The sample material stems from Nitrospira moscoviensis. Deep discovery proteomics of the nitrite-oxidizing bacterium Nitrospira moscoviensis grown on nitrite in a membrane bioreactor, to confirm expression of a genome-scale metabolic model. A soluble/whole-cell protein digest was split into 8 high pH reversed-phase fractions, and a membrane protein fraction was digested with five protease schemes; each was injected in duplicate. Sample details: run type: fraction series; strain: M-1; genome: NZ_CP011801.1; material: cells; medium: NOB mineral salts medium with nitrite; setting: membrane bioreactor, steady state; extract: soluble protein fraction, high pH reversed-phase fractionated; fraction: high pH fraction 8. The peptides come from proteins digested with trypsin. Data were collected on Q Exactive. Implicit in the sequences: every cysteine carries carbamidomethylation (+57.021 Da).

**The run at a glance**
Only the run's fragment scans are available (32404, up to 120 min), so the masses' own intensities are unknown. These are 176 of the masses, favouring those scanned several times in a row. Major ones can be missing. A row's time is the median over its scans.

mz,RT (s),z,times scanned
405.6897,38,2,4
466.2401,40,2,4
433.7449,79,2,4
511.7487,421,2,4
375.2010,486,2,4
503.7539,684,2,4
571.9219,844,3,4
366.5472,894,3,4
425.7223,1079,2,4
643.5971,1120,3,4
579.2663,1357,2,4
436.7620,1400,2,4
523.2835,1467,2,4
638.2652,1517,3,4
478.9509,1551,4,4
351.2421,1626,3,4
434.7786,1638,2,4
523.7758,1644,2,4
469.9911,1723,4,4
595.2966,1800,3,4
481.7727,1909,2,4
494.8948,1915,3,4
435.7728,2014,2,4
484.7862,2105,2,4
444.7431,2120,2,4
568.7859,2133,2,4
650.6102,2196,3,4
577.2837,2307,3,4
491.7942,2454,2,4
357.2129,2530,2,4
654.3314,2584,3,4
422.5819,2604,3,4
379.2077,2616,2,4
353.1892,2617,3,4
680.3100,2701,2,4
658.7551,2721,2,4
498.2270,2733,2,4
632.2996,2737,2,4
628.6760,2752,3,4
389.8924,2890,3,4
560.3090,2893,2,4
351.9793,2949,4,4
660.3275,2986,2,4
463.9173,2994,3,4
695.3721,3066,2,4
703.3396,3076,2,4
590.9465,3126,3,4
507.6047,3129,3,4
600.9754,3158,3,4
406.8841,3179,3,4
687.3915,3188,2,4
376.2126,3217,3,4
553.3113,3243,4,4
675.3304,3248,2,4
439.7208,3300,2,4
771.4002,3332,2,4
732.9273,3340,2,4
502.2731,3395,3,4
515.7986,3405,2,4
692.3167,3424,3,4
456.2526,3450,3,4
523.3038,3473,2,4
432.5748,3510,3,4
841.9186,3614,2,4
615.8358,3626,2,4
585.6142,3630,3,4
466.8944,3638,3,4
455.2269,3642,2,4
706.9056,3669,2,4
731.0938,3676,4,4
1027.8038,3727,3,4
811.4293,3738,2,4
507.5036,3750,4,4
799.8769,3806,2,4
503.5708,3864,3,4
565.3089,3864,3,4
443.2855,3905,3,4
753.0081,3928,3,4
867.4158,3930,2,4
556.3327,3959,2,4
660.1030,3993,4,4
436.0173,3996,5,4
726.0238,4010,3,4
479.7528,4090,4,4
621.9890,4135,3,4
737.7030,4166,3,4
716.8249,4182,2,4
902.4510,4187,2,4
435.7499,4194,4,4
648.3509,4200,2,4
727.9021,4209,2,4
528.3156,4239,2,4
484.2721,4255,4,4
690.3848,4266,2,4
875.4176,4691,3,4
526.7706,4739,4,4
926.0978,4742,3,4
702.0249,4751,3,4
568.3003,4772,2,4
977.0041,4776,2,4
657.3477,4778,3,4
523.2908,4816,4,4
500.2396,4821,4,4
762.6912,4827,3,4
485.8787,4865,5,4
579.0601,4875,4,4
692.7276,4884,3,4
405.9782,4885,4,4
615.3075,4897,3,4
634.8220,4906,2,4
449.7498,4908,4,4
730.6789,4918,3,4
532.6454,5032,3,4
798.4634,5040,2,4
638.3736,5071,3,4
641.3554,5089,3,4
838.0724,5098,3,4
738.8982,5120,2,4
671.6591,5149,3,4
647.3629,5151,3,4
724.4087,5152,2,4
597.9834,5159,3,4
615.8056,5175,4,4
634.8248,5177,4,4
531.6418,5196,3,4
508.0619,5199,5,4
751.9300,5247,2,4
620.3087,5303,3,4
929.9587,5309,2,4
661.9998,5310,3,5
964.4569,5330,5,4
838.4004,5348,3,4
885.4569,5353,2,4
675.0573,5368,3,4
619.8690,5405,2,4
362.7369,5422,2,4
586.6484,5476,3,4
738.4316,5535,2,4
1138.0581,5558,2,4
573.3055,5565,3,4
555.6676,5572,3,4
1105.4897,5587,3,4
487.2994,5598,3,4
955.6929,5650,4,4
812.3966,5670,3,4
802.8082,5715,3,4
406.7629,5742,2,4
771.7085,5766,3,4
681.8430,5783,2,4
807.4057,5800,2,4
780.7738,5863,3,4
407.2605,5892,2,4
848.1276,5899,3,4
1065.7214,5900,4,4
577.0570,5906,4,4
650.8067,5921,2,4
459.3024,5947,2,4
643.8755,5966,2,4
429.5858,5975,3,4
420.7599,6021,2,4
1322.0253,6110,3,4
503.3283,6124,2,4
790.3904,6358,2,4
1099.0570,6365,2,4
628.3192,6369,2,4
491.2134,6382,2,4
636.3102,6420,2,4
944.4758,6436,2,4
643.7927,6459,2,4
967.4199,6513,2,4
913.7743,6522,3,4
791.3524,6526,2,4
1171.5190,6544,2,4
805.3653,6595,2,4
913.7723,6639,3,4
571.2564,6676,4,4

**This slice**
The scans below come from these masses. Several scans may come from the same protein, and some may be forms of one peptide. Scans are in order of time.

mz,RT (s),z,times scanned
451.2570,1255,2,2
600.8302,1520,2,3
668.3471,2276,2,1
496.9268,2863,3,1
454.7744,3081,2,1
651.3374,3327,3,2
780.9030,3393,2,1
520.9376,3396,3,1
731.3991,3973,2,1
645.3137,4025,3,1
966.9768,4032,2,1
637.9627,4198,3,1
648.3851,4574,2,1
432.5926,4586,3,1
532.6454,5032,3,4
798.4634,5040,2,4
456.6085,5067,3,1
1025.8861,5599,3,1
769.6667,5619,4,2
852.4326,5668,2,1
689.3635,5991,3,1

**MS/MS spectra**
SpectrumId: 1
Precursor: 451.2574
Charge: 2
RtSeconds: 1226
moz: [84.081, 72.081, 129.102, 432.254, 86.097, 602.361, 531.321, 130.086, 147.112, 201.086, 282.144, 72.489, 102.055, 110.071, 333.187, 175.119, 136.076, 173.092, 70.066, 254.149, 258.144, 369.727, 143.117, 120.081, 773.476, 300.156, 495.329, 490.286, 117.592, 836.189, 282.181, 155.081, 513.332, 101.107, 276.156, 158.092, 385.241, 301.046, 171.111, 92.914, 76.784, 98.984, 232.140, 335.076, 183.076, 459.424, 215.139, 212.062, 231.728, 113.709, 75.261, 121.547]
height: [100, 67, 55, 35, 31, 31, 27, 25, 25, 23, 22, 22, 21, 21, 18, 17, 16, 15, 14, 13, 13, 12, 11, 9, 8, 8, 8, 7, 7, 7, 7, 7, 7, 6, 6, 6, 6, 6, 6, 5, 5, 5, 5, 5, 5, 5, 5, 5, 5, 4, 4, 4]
Suggested sequence: EAVAVVTGR
Probability: 0.99
Annotated peaks: 175.119 (y_1) | 232.140 (y_2) | 333.187 (y_3) | 432.254 (y_4) | 531.321 (y_5) | 602.361 (y_6) | 201.086 (b_2) | 300.156 (b_3) | 158.092 (y_1-NH3) | 183.076 (b_2-H2O) | 282.144 (b_3-H2O) | 102.055 (a_1) | 173.092 (a_2) | 258.144 (int(VTG)) | 72.081 (V immonium)

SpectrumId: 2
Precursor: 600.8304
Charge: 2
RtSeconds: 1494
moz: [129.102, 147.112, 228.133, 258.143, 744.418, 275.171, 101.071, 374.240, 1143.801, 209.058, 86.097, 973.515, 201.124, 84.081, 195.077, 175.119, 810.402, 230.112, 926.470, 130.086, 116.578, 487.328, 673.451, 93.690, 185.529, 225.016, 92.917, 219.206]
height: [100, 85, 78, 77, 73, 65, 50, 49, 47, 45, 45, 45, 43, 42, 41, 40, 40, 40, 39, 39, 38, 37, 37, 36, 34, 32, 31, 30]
Suggested sequence: AGVTQQELVQK
Probability: 0.99
Annotated peaks: 147.112 (y_1) | 275.171 (y_2) | 374.240 (y_3) | 487.328 (y_4) | 744.418 (y_6) | 973.515 (y_8) | 228.133 (b_3) | 129.102 (y_1-H2O) | 130.086 (y_1-NH3) | 258.143 (y_2-NH3) | 810.402 (b_8-NH3) | 101.071 (a_2) | 201.124 (int(VT)) | 230.112 (int(TQ)) | 84.081 (K-NH3 immonium) | 86.097 (L/I immonium)

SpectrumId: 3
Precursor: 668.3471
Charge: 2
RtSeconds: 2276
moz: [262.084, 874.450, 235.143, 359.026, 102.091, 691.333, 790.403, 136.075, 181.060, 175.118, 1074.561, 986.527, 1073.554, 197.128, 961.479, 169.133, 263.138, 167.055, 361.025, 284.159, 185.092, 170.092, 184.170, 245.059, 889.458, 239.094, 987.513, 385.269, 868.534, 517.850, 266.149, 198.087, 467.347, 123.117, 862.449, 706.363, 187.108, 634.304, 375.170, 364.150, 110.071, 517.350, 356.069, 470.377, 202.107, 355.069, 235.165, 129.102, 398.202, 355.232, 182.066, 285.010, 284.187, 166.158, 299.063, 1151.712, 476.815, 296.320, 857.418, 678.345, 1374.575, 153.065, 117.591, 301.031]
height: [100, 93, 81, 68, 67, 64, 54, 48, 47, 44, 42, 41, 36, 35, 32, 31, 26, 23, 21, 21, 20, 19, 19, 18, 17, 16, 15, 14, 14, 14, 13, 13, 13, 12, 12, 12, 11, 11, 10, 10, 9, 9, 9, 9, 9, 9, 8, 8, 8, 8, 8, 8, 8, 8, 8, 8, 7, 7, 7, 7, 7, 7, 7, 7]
Suggested sequence: YVSPVVGGTVSDR
Probability: 0.99
Annotated peaks: 175.118 (y_1) | 691.333 (y_7) | 790.403 (y_8) | 986.527 (y_10) | 1073.554 (y_11) | 263.138 (b_2) | 235.143 (a_2) | 266.149 (int(VSP-H2O)) | 284.159 (int(VSP)) | 136.075 (Y immonium) | 1074.561 (y_11 13C)

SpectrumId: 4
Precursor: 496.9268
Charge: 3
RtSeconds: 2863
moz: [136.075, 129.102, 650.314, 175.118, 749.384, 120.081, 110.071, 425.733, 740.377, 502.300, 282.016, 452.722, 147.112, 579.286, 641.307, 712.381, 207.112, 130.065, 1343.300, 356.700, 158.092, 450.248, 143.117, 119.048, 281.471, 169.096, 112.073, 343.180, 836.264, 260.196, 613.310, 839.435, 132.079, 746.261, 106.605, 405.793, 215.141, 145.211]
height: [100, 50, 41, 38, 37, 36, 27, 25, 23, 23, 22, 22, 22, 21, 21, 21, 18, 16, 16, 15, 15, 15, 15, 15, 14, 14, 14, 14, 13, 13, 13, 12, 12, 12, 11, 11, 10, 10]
Suggested sequence: WRPNSVVAEQFR
Probability: 0.99
Annotated peaks: 175.118 (y_1) | 450.248 (y_3) | 579.286 (y_4) | 650.314 (y_5) | 749.384 (y_6) | 343.180 (b_2) | 641.307 (b_5) | 740.377 (b_6) | 839.435 (b_7) | 158.092 (y_1-NH3) | 712.381 (a_6) | 120.081 (F immonium)

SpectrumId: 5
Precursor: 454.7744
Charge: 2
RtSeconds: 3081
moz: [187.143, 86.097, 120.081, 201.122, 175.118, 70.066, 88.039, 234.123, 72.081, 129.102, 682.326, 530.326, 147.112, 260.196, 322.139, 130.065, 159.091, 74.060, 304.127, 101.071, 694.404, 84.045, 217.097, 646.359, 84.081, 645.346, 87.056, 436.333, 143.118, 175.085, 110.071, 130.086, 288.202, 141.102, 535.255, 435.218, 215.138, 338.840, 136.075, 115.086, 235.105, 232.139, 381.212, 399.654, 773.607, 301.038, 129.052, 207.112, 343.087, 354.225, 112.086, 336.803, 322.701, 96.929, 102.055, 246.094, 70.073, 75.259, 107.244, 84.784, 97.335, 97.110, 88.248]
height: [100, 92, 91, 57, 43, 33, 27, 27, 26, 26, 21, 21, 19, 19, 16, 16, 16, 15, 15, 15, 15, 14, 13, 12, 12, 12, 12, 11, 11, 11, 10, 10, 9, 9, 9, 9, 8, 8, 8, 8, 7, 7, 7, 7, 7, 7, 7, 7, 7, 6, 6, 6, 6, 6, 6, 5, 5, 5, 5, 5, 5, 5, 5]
Suggested sequence: unassigned

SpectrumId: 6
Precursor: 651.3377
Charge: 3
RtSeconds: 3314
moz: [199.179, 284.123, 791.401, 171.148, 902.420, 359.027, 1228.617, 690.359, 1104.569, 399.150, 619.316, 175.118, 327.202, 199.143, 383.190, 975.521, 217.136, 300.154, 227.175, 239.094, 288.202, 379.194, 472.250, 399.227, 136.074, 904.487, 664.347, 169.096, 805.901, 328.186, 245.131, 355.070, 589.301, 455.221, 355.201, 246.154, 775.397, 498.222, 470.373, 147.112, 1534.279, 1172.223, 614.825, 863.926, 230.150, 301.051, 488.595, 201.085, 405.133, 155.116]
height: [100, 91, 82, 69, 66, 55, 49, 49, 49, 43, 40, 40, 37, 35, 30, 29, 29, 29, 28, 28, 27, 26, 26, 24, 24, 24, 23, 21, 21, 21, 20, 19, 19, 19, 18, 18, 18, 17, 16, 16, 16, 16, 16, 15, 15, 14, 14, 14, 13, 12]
Suggested sequence: ILDPADVPTKPESPDVMK
Probability: 0.90
Annotated peaks: 147.112 (y_1) | 589.301 (y_5) | 902.420 (y_8) | 1228.617 (y_11) | 614.825 (y_11²⁺) | 664.347 (y_12²⁺) | 805.901 (y_15²⁺) | 227.175 (b_2) | 904.487 (b_9-H2O) | 199.179 (a_2) | 284.123 (int(DPA)) | 327.202 (int(PTK)) | 383.190 (int(PADV)) | 399.150 (int(DPAD))
Likely co-fragmented peptide: VVEAITAFPEAR, 2+, precursor 651.85. Ions: 175.118 (y_1) | 199.143 (b_2) | 246.154 (y_2) | 328.186 (b_3) | 472.250 (y_4) | 619.316 (y_5) | 791.401 (y_7) | 975.521 (y_9) | 1104.569 (y_10)

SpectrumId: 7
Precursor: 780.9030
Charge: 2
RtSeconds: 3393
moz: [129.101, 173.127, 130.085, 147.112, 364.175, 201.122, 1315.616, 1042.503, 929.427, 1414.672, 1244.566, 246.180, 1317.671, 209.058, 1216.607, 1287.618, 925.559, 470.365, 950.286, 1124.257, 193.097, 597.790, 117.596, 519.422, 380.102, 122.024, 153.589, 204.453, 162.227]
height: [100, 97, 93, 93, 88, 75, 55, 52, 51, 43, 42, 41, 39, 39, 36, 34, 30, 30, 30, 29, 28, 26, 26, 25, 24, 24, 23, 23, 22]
Suggested sequence: SIVGDDRADIMAAVK
Probability: 0.90
Annotated peaks: 147.112 (y_1) | 246.180 (y_2) | 201.122 (b_2) | 929.427 (b_9) | 1042.503 (b_10) | 1244.566 (b_12) | 1315.616 (b_13) | 1414.672 (b_14) | 129.101 (y_1-H2O) | 130.085 (y_1-NH3) | 173.127 (a_2) | 1287.618 (a_13)

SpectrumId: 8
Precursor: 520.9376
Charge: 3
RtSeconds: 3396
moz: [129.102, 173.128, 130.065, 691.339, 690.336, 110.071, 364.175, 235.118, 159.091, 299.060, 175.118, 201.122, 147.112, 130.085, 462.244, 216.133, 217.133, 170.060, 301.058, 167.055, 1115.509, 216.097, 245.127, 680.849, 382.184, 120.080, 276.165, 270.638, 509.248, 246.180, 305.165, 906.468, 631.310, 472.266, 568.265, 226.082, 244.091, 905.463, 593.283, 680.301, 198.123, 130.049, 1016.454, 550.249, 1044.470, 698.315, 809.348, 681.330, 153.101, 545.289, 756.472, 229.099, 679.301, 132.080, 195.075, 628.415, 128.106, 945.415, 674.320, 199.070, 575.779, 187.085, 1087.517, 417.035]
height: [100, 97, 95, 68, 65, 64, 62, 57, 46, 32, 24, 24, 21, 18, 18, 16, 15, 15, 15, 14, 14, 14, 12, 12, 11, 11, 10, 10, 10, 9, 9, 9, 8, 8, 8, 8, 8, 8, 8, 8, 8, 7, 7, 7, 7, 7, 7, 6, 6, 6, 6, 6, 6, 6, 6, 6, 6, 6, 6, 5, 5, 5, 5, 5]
The same neutral mass as scan 7, at another charge and at about the same time. Shared peaks include that scan's b_2, y_1 and y_2.
Suggested sequence: SIVGDDRADIMAAVK
Probability: 0.90
Annotated peaks: 147.112 (y_1) | 246.180 (y_2) | 545.289 (y_10²⁺) | 631.310 (y_12²⁺) | 680.849 (y_13²⁺) | 201.122 (b_2) | 129.102 (y_1-H2O) | 130.085 (y_1-NH3) | 173.128 (a_2)
Likely co-fragmented peptide: HPFWEETNESKPMWTR, 4+, precursor 519.49. Ions: 175.118 (y_1) | 235.118 (b_2) | 276.165 (y_2) | 382.184 (b_3) | 462.244 (y_3) | 568.265 (b_4) | 593.283 (y_4) | 690.336 (y_5) | 905.463 (y_7)

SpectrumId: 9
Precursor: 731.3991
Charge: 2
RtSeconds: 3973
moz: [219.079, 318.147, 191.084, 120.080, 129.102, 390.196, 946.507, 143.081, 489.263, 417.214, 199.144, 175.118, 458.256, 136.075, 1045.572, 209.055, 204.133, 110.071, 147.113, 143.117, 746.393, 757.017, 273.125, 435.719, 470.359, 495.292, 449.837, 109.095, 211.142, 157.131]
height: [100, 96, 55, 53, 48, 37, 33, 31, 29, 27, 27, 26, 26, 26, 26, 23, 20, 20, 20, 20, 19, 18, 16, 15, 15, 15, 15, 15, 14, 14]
Suggested sequence: SMVVVVTSAVVGEGK
Probability: 0.99
Annotated peaks: 147.113 (y_1) | 204.133 (y_2) | 390.196 (y_4) | 489.263 (y_5) | 746.393 (y_8) | 946.507 (y_10) | 1045.572 (y_11) | 219.079 (b_2) | 318.147 (b_3) | 417.214 (b_4) | 129.102 (y_1-H2O) | 191.084 (a_2) | 199.144 (int(VV))

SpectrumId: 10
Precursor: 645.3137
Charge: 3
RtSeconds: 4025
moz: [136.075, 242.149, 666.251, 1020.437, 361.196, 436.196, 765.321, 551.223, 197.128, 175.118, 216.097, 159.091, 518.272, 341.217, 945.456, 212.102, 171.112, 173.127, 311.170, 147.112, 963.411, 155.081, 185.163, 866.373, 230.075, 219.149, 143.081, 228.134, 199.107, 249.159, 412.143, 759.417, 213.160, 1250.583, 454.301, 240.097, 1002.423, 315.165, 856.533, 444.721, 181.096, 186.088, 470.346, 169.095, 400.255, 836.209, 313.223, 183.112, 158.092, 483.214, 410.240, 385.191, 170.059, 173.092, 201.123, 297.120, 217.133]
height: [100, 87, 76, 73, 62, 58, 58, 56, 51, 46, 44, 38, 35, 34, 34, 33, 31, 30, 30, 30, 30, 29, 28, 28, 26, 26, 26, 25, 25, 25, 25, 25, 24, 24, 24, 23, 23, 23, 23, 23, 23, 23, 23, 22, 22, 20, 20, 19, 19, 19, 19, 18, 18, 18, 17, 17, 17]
Suggested sequence: AAVVIMTGGLGPTVDDCTR picked at isotope +1
Probability: 0.90
Annotated peaks: 175.118 (y_1) | 436.196 (y_3) | 551.223 (y_4) | 666.251 (y_5) | 765.321 (y_6) | 866.373 (y_7) | 963.411 (y_8) | 1020.437 (y_9) | 143.081 (b_2) | 242.149 (b_3) | 341.217 (b_4) | 454.301 (b_5) | 158.092 (y_1-NH3) | 1002.423 (y_9-H2O) | 313.223 (a_4) | 216.097 (int(TGG)) | 228.134 (int(GGL))

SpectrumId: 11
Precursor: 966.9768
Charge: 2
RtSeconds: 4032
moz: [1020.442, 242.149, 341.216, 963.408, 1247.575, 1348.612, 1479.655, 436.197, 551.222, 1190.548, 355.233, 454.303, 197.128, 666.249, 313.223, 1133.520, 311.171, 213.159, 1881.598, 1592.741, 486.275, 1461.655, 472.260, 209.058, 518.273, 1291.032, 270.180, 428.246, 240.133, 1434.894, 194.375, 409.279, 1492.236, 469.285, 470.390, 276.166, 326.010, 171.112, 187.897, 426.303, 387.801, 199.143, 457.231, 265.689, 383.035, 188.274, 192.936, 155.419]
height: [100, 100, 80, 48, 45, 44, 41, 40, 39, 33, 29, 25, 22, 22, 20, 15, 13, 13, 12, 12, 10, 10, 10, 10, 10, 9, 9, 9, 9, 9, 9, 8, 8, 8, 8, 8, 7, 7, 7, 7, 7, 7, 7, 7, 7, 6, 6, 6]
Suggested sequence: AAVVIMTGGLGPTVDDCTR
Probability: 0.99
Annotated peaks: 276.166 (y_2) | 436.197 (y_3) | 551.222 (y_4) | 666.249 (y_5) | 963.408 (y_8) | 1020.442 (y_9) | 1133.520 (y_10) | 1190.548 (y_11) | 1247.575 (y_12) | 1348.612 (y_13) | 1479.655 (y_14) | 1592.741 (y_15) | 242.149 (b_3) | 341.216 (b_4) | 454.303 (b_5) | 1461.655 (y_14-H2O) | 313.223 (a_4) | 171.112 (int(AV)) | 199.143 (int(VV)) | 213.159 (int(VI)) | 270.180 (int(AVV))

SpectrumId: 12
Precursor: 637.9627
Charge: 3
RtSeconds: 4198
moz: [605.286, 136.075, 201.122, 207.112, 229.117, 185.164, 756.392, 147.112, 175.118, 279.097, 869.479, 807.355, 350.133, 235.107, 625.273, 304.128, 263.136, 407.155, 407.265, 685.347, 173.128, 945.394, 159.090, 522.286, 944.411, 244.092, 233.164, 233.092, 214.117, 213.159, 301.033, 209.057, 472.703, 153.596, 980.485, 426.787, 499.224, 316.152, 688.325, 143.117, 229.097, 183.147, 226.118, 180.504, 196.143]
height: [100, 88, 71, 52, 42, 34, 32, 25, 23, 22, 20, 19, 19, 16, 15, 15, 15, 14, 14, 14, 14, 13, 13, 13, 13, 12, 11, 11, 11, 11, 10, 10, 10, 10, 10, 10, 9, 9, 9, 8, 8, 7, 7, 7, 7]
Suggested sequence: VESFSISFAHSDPMMAR
Probability: 0.90
Annotated peaks: 175.118 (y_1) | 605.286 (y_5) | 807.355 (y_7) | 944.411 (y_8) | 472.703 (y_8²⁺) | 625.273 (y_11²⁺) | 229.117 (b_2) | 316.152 (b_3) | 499.224 (y_9-H2O²⁺) | 201.122 (a_2)

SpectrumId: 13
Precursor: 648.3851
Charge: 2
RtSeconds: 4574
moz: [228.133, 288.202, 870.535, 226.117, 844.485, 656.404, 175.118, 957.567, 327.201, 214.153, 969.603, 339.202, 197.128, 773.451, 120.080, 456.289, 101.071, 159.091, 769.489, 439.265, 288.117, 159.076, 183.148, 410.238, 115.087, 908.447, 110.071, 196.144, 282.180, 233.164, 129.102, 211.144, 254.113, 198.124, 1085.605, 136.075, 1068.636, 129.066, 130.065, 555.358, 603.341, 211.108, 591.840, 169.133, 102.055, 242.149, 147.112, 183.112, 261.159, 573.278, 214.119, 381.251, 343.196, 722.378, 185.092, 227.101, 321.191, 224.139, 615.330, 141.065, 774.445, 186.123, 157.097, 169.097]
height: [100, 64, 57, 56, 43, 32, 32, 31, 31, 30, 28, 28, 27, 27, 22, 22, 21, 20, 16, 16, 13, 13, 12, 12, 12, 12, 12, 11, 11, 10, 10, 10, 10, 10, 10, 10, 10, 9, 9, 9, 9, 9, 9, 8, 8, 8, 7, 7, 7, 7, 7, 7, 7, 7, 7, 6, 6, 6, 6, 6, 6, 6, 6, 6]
Suggested sequence: IPQIAGIVTDLR
Probability: 0.99
Annotated peaks: 175.118 (y_1) | 288.202 (y_2) | 603.341 (y_5) | 773.451 (y_7) | 844.485 (y_8) | 957.567 (y_9) | 591.840 (y_11²⁺) | 211.144 (b_2) | 339.202 (b_3) | 321.191 (b_3-H2O) | 183.148 (a_2) | 242.149 (int(IAG)) | 410.238 (int(PQIA)) | 101.071 (Q immonium)

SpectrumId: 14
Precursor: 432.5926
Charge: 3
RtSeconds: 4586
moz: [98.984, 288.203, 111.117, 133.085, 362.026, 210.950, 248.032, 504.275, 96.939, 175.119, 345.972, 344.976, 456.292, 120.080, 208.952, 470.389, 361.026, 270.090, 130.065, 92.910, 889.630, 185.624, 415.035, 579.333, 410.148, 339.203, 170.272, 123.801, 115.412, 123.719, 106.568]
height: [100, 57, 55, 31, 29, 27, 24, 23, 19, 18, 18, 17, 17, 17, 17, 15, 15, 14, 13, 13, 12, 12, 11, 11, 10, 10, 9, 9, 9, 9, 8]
The same neutral mass as scan 13, in a different charge state and at about the same time. The peaks in common include that scan's b_3, y_1 and y_2.
Suggested sequence: IPQIAGIVTDLR
Probability: 0.90
Annotated peaks: 175.119 (y_1) | 288.203 (y_2) | 504.275 (y_4) | 339.203 (b_3)

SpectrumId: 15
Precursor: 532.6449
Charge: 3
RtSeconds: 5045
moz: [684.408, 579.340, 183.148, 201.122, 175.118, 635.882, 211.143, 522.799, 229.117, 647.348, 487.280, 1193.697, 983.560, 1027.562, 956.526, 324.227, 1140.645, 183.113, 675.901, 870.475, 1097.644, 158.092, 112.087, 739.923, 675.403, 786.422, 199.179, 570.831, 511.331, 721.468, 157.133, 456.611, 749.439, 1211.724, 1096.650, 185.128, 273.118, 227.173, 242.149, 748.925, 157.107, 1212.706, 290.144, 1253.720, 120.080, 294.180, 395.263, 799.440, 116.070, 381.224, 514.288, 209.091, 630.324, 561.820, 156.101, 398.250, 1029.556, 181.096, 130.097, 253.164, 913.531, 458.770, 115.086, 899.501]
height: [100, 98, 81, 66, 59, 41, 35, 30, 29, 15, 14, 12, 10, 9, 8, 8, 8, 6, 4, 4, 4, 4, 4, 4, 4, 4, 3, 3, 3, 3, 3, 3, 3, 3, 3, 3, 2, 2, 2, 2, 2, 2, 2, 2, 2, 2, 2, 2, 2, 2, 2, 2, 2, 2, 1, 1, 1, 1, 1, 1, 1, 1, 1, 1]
Suggested sequence: VEPILAGLRPLFDR
Probability: 0.99
Annotated peaks: 175.118 (y_1) | 290.144 (y_2) | 647.348 (y_5) | 458.770 (y_7²⁺) | 487.280 (y_8²⁺) | 522.799 (y_9²⁺) | 579.340 (y_10²⁺) | 635.882 (y_11²⁺) | 684.408 (y_12²⁺) | 456.611 (y_12³⁺) | 748.925 (y_13²⁺) | 229.117 (b_2) | 157.107 (y_1-H2O) | 158.092 (y_1-NH3) | 273.118 (y_2-NH3) | 630.324 (y_5-NH3) | 786.422 (y_6-NH3) | 899.501 (y_7-NH3) | 956.526 (y_8-NH3) | 1027.562 (y_9-NH3) | 514.288 (y_9-NH3²⁺) | 1140.645 (y_10-NH3) | 570.831 (y_10-NH3²⁺) | 1253.720 (y_11-NH3) | 675.403 (y_12-H2O²⁺) | 675.901 (y_12-NH3²⁺) | 739.923 (y_13-H2O²⁺) | 201.122 (a_2) | 157.133 (int(LA-CO)) | 183.148 (int(PI-CO)) | 185.128 (int(LA)) | 199.179 (int(IL-CO)) | 211.143 (int(PI)) | 227.173 (int(IL)) | 242.149 (int(LAG)) | 324.227 (int(PIL)) | 395.263 (int(PILA)) | 398.250 (int(AGLR)) | 112.087 (R-NH3 immonium) | 120.080 (F immonium)

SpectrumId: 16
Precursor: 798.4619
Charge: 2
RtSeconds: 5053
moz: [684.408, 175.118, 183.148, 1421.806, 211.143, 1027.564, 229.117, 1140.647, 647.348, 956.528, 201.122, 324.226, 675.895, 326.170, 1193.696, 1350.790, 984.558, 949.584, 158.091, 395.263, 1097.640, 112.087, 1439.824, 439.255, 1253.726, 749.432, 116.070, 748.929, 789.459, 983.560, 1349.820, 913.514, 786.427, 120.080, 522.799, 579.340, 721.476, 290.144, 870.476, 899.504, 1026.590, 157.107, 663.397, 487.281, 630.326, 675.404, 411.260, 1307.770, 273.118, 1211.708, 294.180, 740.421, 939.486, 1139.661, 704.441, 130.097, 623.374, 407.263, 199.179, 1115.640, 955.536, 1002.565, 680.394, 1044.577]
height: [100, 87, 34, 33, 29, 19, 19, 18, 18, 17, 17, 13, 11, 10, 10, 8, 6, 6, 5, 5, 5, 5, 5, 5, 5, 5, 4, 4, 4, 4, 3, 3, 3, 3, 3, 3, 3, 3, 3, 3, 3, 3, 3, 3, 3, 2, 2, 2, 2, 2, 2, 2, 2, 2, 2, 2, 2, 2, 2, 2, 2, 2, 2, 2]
The same neutral mass as scan 15, at another charge and at about the same time. Recurring here: scan 15's y_1, y_2, y_5, y_8²⁺, y_9²⁺, y_10²⁺, y_12²⁺ and y_13²⁺.
Suggested sequence: VEPILAGLRPLFDR
Probability: 0.99
Annotated peaks: 175.118 (y_1) | 290.144 (y_2) | 647.348 (y_5) | 487.281 (y_8²⁺) | 522.799 (y_9²⁺) | 579.340 (y_10²⁺) | 684.408 (y_12²⁺) | 748.929 (y_13²⁺) | 229.117 (b_2) | 326.170 (b_3) | 439.255 (b_4) | 623.374 (b_6) | 680.394 (b_7) | 949.584 (b_9) | 1421.806 (b_13) | 157.107 (y_1-H2O) | 158.091 (y_1-NH3) | 273.118 (y_2-NH3) | 630.326 (y_5-NH3) | 786.427 (y_6-NH3) | 899.504 (y_7-NH3) | 955.536 (y_8-H2O) | 956.528 (y_8-NH3) | 1027.564 (y_9-NH3) | 1139.661 (y_10-H2O) | 1140.647 (y_10-NH3) | 1253.726 (y_11-NH3) | 1350.790 (y_12-NH3) | 675.404 (y_12-H2O²⁺) | 675.895 (y_12-NH3²⁺) | 740.421 (y_13-NH3²⁺) | 201.122 (a_2) | 411.260 (a_4) | 789.459 (precursor-H2O²⁺) | 183.148 (int(PI-CO)) | 211.143 (int(PI)) | 324.226 (int(PIL)) | 395.263 (int(PILA)) | 112.087 (R-NH3 immonium) | 120.080 (F immonium) | 749.432 (y_13²⁺ 13C)

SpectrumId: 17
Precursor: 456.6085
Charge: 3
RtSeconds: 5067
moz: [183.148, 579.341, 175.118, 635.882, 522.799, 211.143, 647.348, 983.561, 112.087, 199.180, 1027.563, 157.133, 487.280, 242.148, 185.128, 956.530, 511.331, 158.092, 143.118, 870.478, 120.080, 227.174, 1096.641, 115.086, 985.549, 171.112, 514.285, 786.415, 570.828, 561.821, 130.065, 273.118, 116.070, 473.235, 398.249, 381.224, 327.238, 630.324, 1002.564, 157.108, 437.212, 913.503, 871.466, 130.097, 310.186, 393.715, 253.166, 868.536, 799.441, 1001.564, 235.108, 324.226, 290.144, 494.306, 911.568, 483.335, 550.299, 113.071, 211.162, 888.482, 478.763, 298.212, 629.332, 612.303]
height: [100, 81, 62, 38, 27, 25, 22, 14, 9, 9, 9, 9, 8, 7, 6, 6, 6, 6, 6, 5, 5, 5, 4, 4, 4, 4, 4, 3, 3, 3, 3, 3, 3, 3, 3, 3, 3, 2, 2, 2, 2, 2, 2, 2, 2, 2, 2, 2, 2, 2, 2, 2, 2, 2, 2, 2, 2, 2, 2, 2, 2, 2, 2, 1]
Relative to scan 16, this peptide measures about 228.11 Da lighter. Recurring here: that scan's y_1, y_2, y_5, y_8²⁺, y_9²⁺ and y_10²⁺. Moved by the same mass: that scan's b_4 to 211.143 (b_2 here).
Suggested sequence: PILAGLRPLFDR
Probability: 0.99
Annotated peaks: 175.118 (y_1) | 290.144 (y_2) | 437.212 (y_3) | 550.299 (y_4) | 647.348 (y_5) | 487.280 (y_8²⁺) | 522.799 (y_9²⁺) | 579.341 (y_10²⁺) | 635.882 (y_11²⁺) | 211.143 (b_2) | 324.226 (b_3) | 157.108 (y_1-H2O) | 158.092 (y_1-NH3) | 273.118 (y_2-NH3) | 629.332 (y_5-H2O) | 630.324 (y_5-NH3) | 786.415 (y_6-NH3) | 393.715 (y_6-NH3²⁺) | 956.530 (y_8-NH3) | 478.763 (y_8-NH3²⁺) | 1027.563 (y_9-NH3) | 514.285 (y_9-NH3²⁺) | 570.828 (y_10-NH3²⁺) | 183.148 (a_2) | 143.118 (int(GL-CO)) | 157.133 (int(LA-CO)) | 171.112 (int(GL)) | 185.128 (int(LA)) | 199.180 (int(IL-CO)) | 227.174 (int(IL)) | 242.148 (int(LAG)) | 298.212 (int(ILA)) | 398.249 (int(AGLR)) | 473.235 (int(PLFD)) | 112.087 (R-NH3 immonium) | 120.080 (F immonium)

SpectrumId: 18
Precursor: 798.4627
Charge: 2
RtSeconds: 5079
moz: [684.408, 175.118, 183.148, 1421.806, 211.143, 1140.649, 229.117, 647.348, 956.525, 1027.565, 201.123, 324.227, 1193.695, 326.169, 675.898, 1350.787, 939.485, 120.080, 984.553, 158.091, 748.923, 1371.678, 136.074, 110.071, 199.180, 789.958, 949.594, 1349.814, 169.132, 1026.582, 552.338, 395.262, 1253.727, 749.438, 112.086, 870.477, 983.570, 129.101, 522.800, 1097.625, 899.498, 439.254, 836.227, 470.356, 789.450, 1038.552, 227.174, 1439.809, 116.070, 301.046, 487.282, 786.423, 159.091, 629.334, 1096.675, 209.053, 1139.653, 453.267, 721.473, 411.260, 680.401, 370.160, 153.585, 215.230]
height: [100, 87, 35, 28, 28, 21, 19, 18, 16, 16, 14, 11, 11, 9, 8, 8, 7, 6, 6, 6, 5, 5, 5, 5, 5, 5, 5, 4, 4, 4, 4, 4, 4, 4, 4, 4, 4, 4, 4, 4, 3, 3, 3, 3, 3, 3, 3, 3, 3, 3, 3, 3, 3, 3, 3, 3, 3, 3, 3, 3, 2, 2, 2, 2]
The same precursor as scan 16 and at about the same time. Recurring here: that scan's b_7, b_13, y_1, y_5, y_8²⁺, y_9²⁺, y_12²⁺ and y_13²⁺.
Suggested sequence: VEPILAGLRPLFDR
Probability: 0.99
Annotated peaks: 175.118 (y_1) | 647.348 (y_5) | 487.282 (y_8²⁺) | 522.800 (y_9²⁺) | 684.408 (y_12²⁺) | 748.923 (y_13²⁺) | 229.117 (b_2) | 326.169 (b_3) | 439.254 (b_4) | 552.338 (b_5) | 680.401 (b_7) | 1421.806 (b_13) | 158.091 (y_1-NH3) | 629.334 (y_5-H2O) | 786.423 (y_6-NH3) | 899.498 (y_7-NH3) | 956.525 (y_8-NH3) | 1026.582 (y_9-H2O) | 1027.565 (y_9-NH3) | 1139.653 (y_10-H2O) | 1140.649 (y_10-NH3) | 1253.727 (y_11-NH3) | 1349.814 (y_12-H2O) | 1350.787 (y_12-NH3) | 675.898 (y_12-NH3²⁺) | 201.123 (a_2) | 411.260 (a_4) | 789.450 (precursor-H2O²⁺) | 789.958 (precursor-NH3²⁺) | 183.148 (int(PI-CO)) | 199.180 (int(IL-CO)) | 211.143 (int(PI)) | 227.174 (int(IL)) | 324.227 (int(PIL)) | 395.262 (int(PILA)) | 453.267 (int(EPIL)) | 112.086 (R-NH3 immonium) | 120.080 (F immonium)

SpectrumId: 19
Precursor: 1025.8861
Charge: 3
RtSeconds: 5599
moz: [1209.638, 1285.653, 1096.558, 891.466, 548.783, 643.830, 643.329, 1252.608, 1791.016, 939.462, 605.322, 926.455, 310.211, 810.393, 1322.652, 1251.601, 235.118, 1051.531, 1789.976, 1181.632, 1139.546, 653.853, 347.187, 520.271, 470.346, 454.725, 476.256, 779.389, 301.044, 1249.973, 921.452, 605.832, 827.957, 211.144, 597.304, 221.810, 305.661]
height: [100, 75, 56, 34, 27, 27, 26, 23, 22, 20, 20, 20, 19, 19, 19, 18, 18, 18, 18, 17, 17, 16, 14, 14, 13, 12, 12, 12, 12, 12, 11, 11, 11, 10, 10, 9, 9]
Suggested sequence: RPEEAETLLGLPVLASIPHLQTAYQAEK picked at isotope +1
Probability: 0.90
Annotated peaks: 347.187 (y_3) | 810.393 (y_7) | 1051.531 (y_9) | 1285.653 (y_11) | 643.329 (y_11²⁺) | 926.455 (b_8) | 520.271 (b_9²⁺) | 1096.558 (b_10) | 548.783 (b_10²⁺) | 1209.638 (b_11) | 605.322 (b_11²⁺) | 653.853 (b_12²⁺) | 1789.976 (b_17) | 454.725 (b_8-H2O²⁺) | 211.144 (int(LP)) | 235.118 (int(PH)) | 310.211 (int(LPV)) | 476.256 (int(PHLQ)) | 643.830 (y_11²⁺ 13C)

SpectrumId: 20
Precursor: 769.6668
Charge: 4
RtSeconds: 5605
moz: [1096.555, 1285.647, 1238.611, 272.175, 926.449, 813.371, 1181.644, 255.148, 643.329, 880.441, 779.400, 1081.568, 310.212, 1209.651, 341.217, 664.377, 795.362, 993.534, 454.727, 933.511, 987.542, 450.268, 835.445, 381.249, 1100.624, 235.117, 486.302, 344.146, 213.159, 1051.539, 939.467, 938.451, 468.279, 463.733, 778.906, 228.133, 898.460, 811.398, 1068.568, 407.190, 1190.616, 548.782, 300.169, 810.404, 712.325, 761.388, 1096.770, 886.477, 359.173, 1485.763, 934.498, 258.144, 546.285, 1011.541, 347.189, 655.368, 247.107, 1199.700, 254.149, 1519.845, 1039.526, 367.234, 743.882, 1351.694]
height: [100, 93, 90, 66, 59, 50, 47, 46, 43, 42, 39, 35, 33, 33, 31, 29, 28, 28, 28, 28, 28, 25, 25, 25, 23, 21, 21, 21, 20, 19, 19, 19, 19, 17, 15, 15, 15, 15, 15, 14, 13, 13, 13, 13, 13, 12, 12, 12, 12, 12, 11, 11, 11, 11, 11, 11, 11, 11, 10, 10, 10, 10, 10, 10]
Suggested sequence: RPEEAETLLGLPVLASIPHLQTAYQAEK picked at isotope +1
Probability: 0.99
Annotated peaks: 347.189 (y_3) | 810.404 (y_7) | 938.451 (y_8) | 1051.539 (y_9) | 1285.647 (y_11) | 643.329 (y_11²⁺) | 1485.763 (y_13) | 778.906 (y_14²⁺) | 835.445 (y_15²⁺) | 933.511 (y_17²⁺) | 712.325 (b_6) | 813.371 (b_7) | 407.190 (b_7²⁺) | 926.449 (b_8) | 463.733 (b_8²⁺) | 1039.526 (b_9) | 1096.555 (b_10) | 548.782 (b_10²⁺) | 1209.651 (b_11) | 258.144 (y_2-H2O) | 795.362 (b_7-H2O) | 454.727 (b_8-H2O²⁺) | 898.460 (a_8) | 1011.541 (a_9) | 1068.568 (a_10) | 1181.644 (a_11) | 213.159 (int(VL)) | 235.117 (int(PH)) | 310.212 (int(LPV)) | 367.234 (int(GLPV)) | 381.249 (int(LGLP)) | 468.279 (int(PVLAS))

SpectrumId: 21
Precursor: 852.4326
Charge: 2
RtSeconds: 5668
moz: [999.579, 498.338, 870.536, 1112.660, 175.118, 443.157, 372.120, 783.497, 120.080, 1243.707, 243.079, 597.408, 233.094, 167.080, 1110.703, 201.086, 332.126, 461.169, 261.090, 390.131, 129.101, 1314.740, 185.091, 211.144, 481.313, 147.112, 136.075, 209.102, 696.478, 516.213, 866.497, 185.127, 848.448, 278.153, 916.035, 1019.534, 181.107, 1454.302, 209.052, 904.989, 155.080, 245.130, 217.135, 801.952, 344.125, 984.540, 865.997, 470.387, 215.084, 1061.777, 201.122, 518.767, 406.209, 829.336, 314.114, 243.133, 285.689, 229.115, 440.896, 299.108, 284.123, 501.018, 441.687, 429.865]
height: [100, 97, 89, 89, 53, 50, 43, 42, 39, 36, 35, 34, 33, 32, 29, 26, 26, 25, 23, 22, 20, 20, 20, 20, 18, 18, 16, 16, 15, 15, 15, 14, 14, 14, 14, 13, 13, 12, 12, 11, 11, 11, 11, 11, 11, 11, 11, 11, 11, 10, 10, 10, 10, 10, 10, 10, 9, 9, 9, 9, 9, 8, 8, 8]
Suggested sequence: EMEAMLESSVVPLLR
Probability: 0.99
Annotated peaks: 175.118 (y_1) | 498.338 (y_4) | 597.408 (y_5) | 696.478 (y_6) | 783.497 (y_7) | 870.536 (y_8) | 999.579 (y_9) | 1112.660 (y_10) | 1243.707 (y_11) | 1314.740 (y_12) | 261.090 (b_2) | 390.131 (b_3) | 461.169 (b_4) | 481.313 (y_4-NH3) | 243.079 (b_2-H2O) | 372.120 (b_3-H2O) | 443.157 (b_4-H2O) | 233.094 (a_2) | 201.086 (int(EA)) | 211.144 (int(PL)) | 217.135 (int(ML-CO)) | 243.133 (int(LE)) | 245.130 (int(ML)) | 314.114 (int(MEA-H2O)) | 332.126 (int(MEA))

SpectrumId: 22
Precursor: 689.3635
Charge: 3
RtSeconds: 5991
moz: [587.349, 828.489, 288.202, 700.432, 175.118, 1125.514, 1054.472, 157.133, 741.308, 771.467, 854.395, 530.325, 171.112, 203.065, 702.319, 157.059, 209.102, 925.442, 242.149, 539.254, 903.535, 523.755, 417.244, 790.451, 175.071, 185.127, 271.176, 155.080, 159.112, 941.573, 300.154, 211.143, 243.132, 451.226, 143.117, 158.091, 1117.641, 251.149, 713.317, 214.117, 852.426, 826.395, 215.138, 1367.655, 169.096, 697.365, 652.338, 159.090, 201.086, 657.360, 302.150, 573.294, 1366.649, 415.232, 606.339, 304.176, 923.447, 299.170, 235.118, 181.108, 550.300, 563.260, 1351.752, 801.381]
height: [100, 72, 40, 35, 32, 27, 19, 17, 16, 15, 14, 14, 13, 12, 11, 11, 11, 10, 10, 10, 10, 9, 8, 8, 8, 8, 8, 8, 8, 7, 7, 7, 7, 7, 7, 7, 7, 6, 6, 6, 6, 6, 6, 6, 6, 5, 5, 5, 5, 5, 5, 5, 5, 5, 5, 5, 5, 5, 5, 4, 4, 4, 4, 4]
Suggested sequence: SDSNSLHIAEALGALGIELR
Probability: 0.99
Annotated peaks: 175.118 (y_1) | 288.202 (y_2) | 417.244 (y_3) | 530.325 (y_4) | 587.349 (y_5) | 700.432 (y_6) | 771.467 (y_7) | 828.489 (y_8) | 941.573 (y_9) | 203.065 (b_2) | 741.308 (b_7) | 854.395 (b_8) | 1054.472 (b_10) | 1125.514 (b_11) | 563.260 (b_11²⁺) | 1366.649 (b_14) | 158.091 (y_1-NH3) | 271.176 (y_2-NH3) | 175.071 (a_2) | 713.317 (a_7) | 826.395 (a_8) | 143.117 (int(LG-CO)) | 157.133 (int(IA-CO)) | 171.112 (int(LG)) | 185.127 (int(IA)) | 201.086 (int(AE)) | 215.138 (int(IE-CO)) | 242.149 (int(ALG)) | 243.132 (int(IE)) | 251.149 (int(LH)) | 299.170 (int(GALG)) | 300.154 (int(GIE)) | 451.226 (int(HIAE)) | 1367.655 (b_14 13C)

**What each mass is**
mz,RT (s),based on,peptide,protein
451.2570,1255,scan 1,EAVAVVTGR,cinA
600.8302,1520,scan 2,AGVTQQELVQK,non-specific protein-tyrosine kinase (A0A0K2GFR4)
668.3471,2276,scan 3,YVSPVVGGTVSDR,non-specific protein-tyrosine kinase (A0A0K2GFR4)
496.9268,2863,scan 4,WRPNSVVAEQFR,non-specific protein-tyrosine kinase (A0A0K2GFR4)
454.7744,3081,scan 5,unlabelled,-
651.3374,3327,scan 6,ILDPADVPTKPESPDVMK,non-specific protein-tyrosine kinase (A0A0K2GFR4)
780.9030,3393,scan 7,SIVGDDRADIMAAVK,cinA
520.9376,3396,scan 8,SIVGDDRADIMAAVK,cinA
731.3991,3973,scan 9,SMVVVVTSAVVGEGK,non-specific protein-tyrosine kinase (A0A0K2GFR4)
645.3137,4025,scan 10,AAVVIMTGGLGPTVDDCTR picked at isotope +1,cinA
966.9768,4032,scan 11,AAVVIMTGGLGPTVDDCTR,cinA
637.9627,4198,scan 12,VESFSISFAHSDPMMAR,non-specific protein-tyrosine kinase (A0A0K2GFR4)
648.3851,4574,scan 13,IPQIAGIVTDLR,non-specific protein-tyrosine kinase (A0A0K2GFR4)
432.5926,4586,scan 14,IPQIAGIVTDLR,non-specific protein-tyrosine kinase (A0A0K2GFR4)
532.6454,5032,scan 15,VEPILAGLRPLFDR,Nitrogen regulatory protein P-II (A0A0K2GEN6)
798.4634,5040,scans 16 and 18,VEPILAGLRPLFDR,Nitrogen regulatory protein P-II (A0A0K2GEN6)
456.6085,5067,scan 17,PILAGLRPLFDR,Nitrogen regulatory protein P-II (A0A0K2GEN6)
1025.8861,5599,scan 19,RPEEAETLLGLPVLASIPHLQTAYQAEK picked at isotope +1,non-specific protein-tyrosine kinase (A0A0K2GFR4)
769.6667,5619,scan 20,RPEEAETLLGLPVLASIPHLQTAYQAEK picked at isotope +1,non-specific protein-tyrosine kinase (A0A0K2GFR4)
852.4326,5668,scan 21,EMEAMLESSVVPLLR,cinA
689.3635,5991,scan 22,SDSNSLHIAEALGALGIELR,cinA

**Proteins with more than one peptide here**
- Scans 1, 7, 8, 10, 11, 21 and 22: 5 peptides of CinA-like protein (cinA, A0A0K2GDC1). These scans cover residues 28-47, 50-64, 70-97 and 165-179 of its 430 residues.
- Scans 2, 3, 4, 6, 9, 12, 13, 14, 19 and 20: 8 peptides of non-specific protein-tyrosine kinase (NITMOv2_3413, A0A0K2GFR4). These scans cover residues 61-73, 130-146, 447-464, 493-520, 584-595, 610-624, 707-718 and 753-763 of its 802 residues.
- Scans 15, 16, 17 and 18: 2 peptides of Nitrogen regulatory protein P-II (NITMOv2_3003, A0A0K2GEN6). These scans cover residues 67-80 of its 98 residues.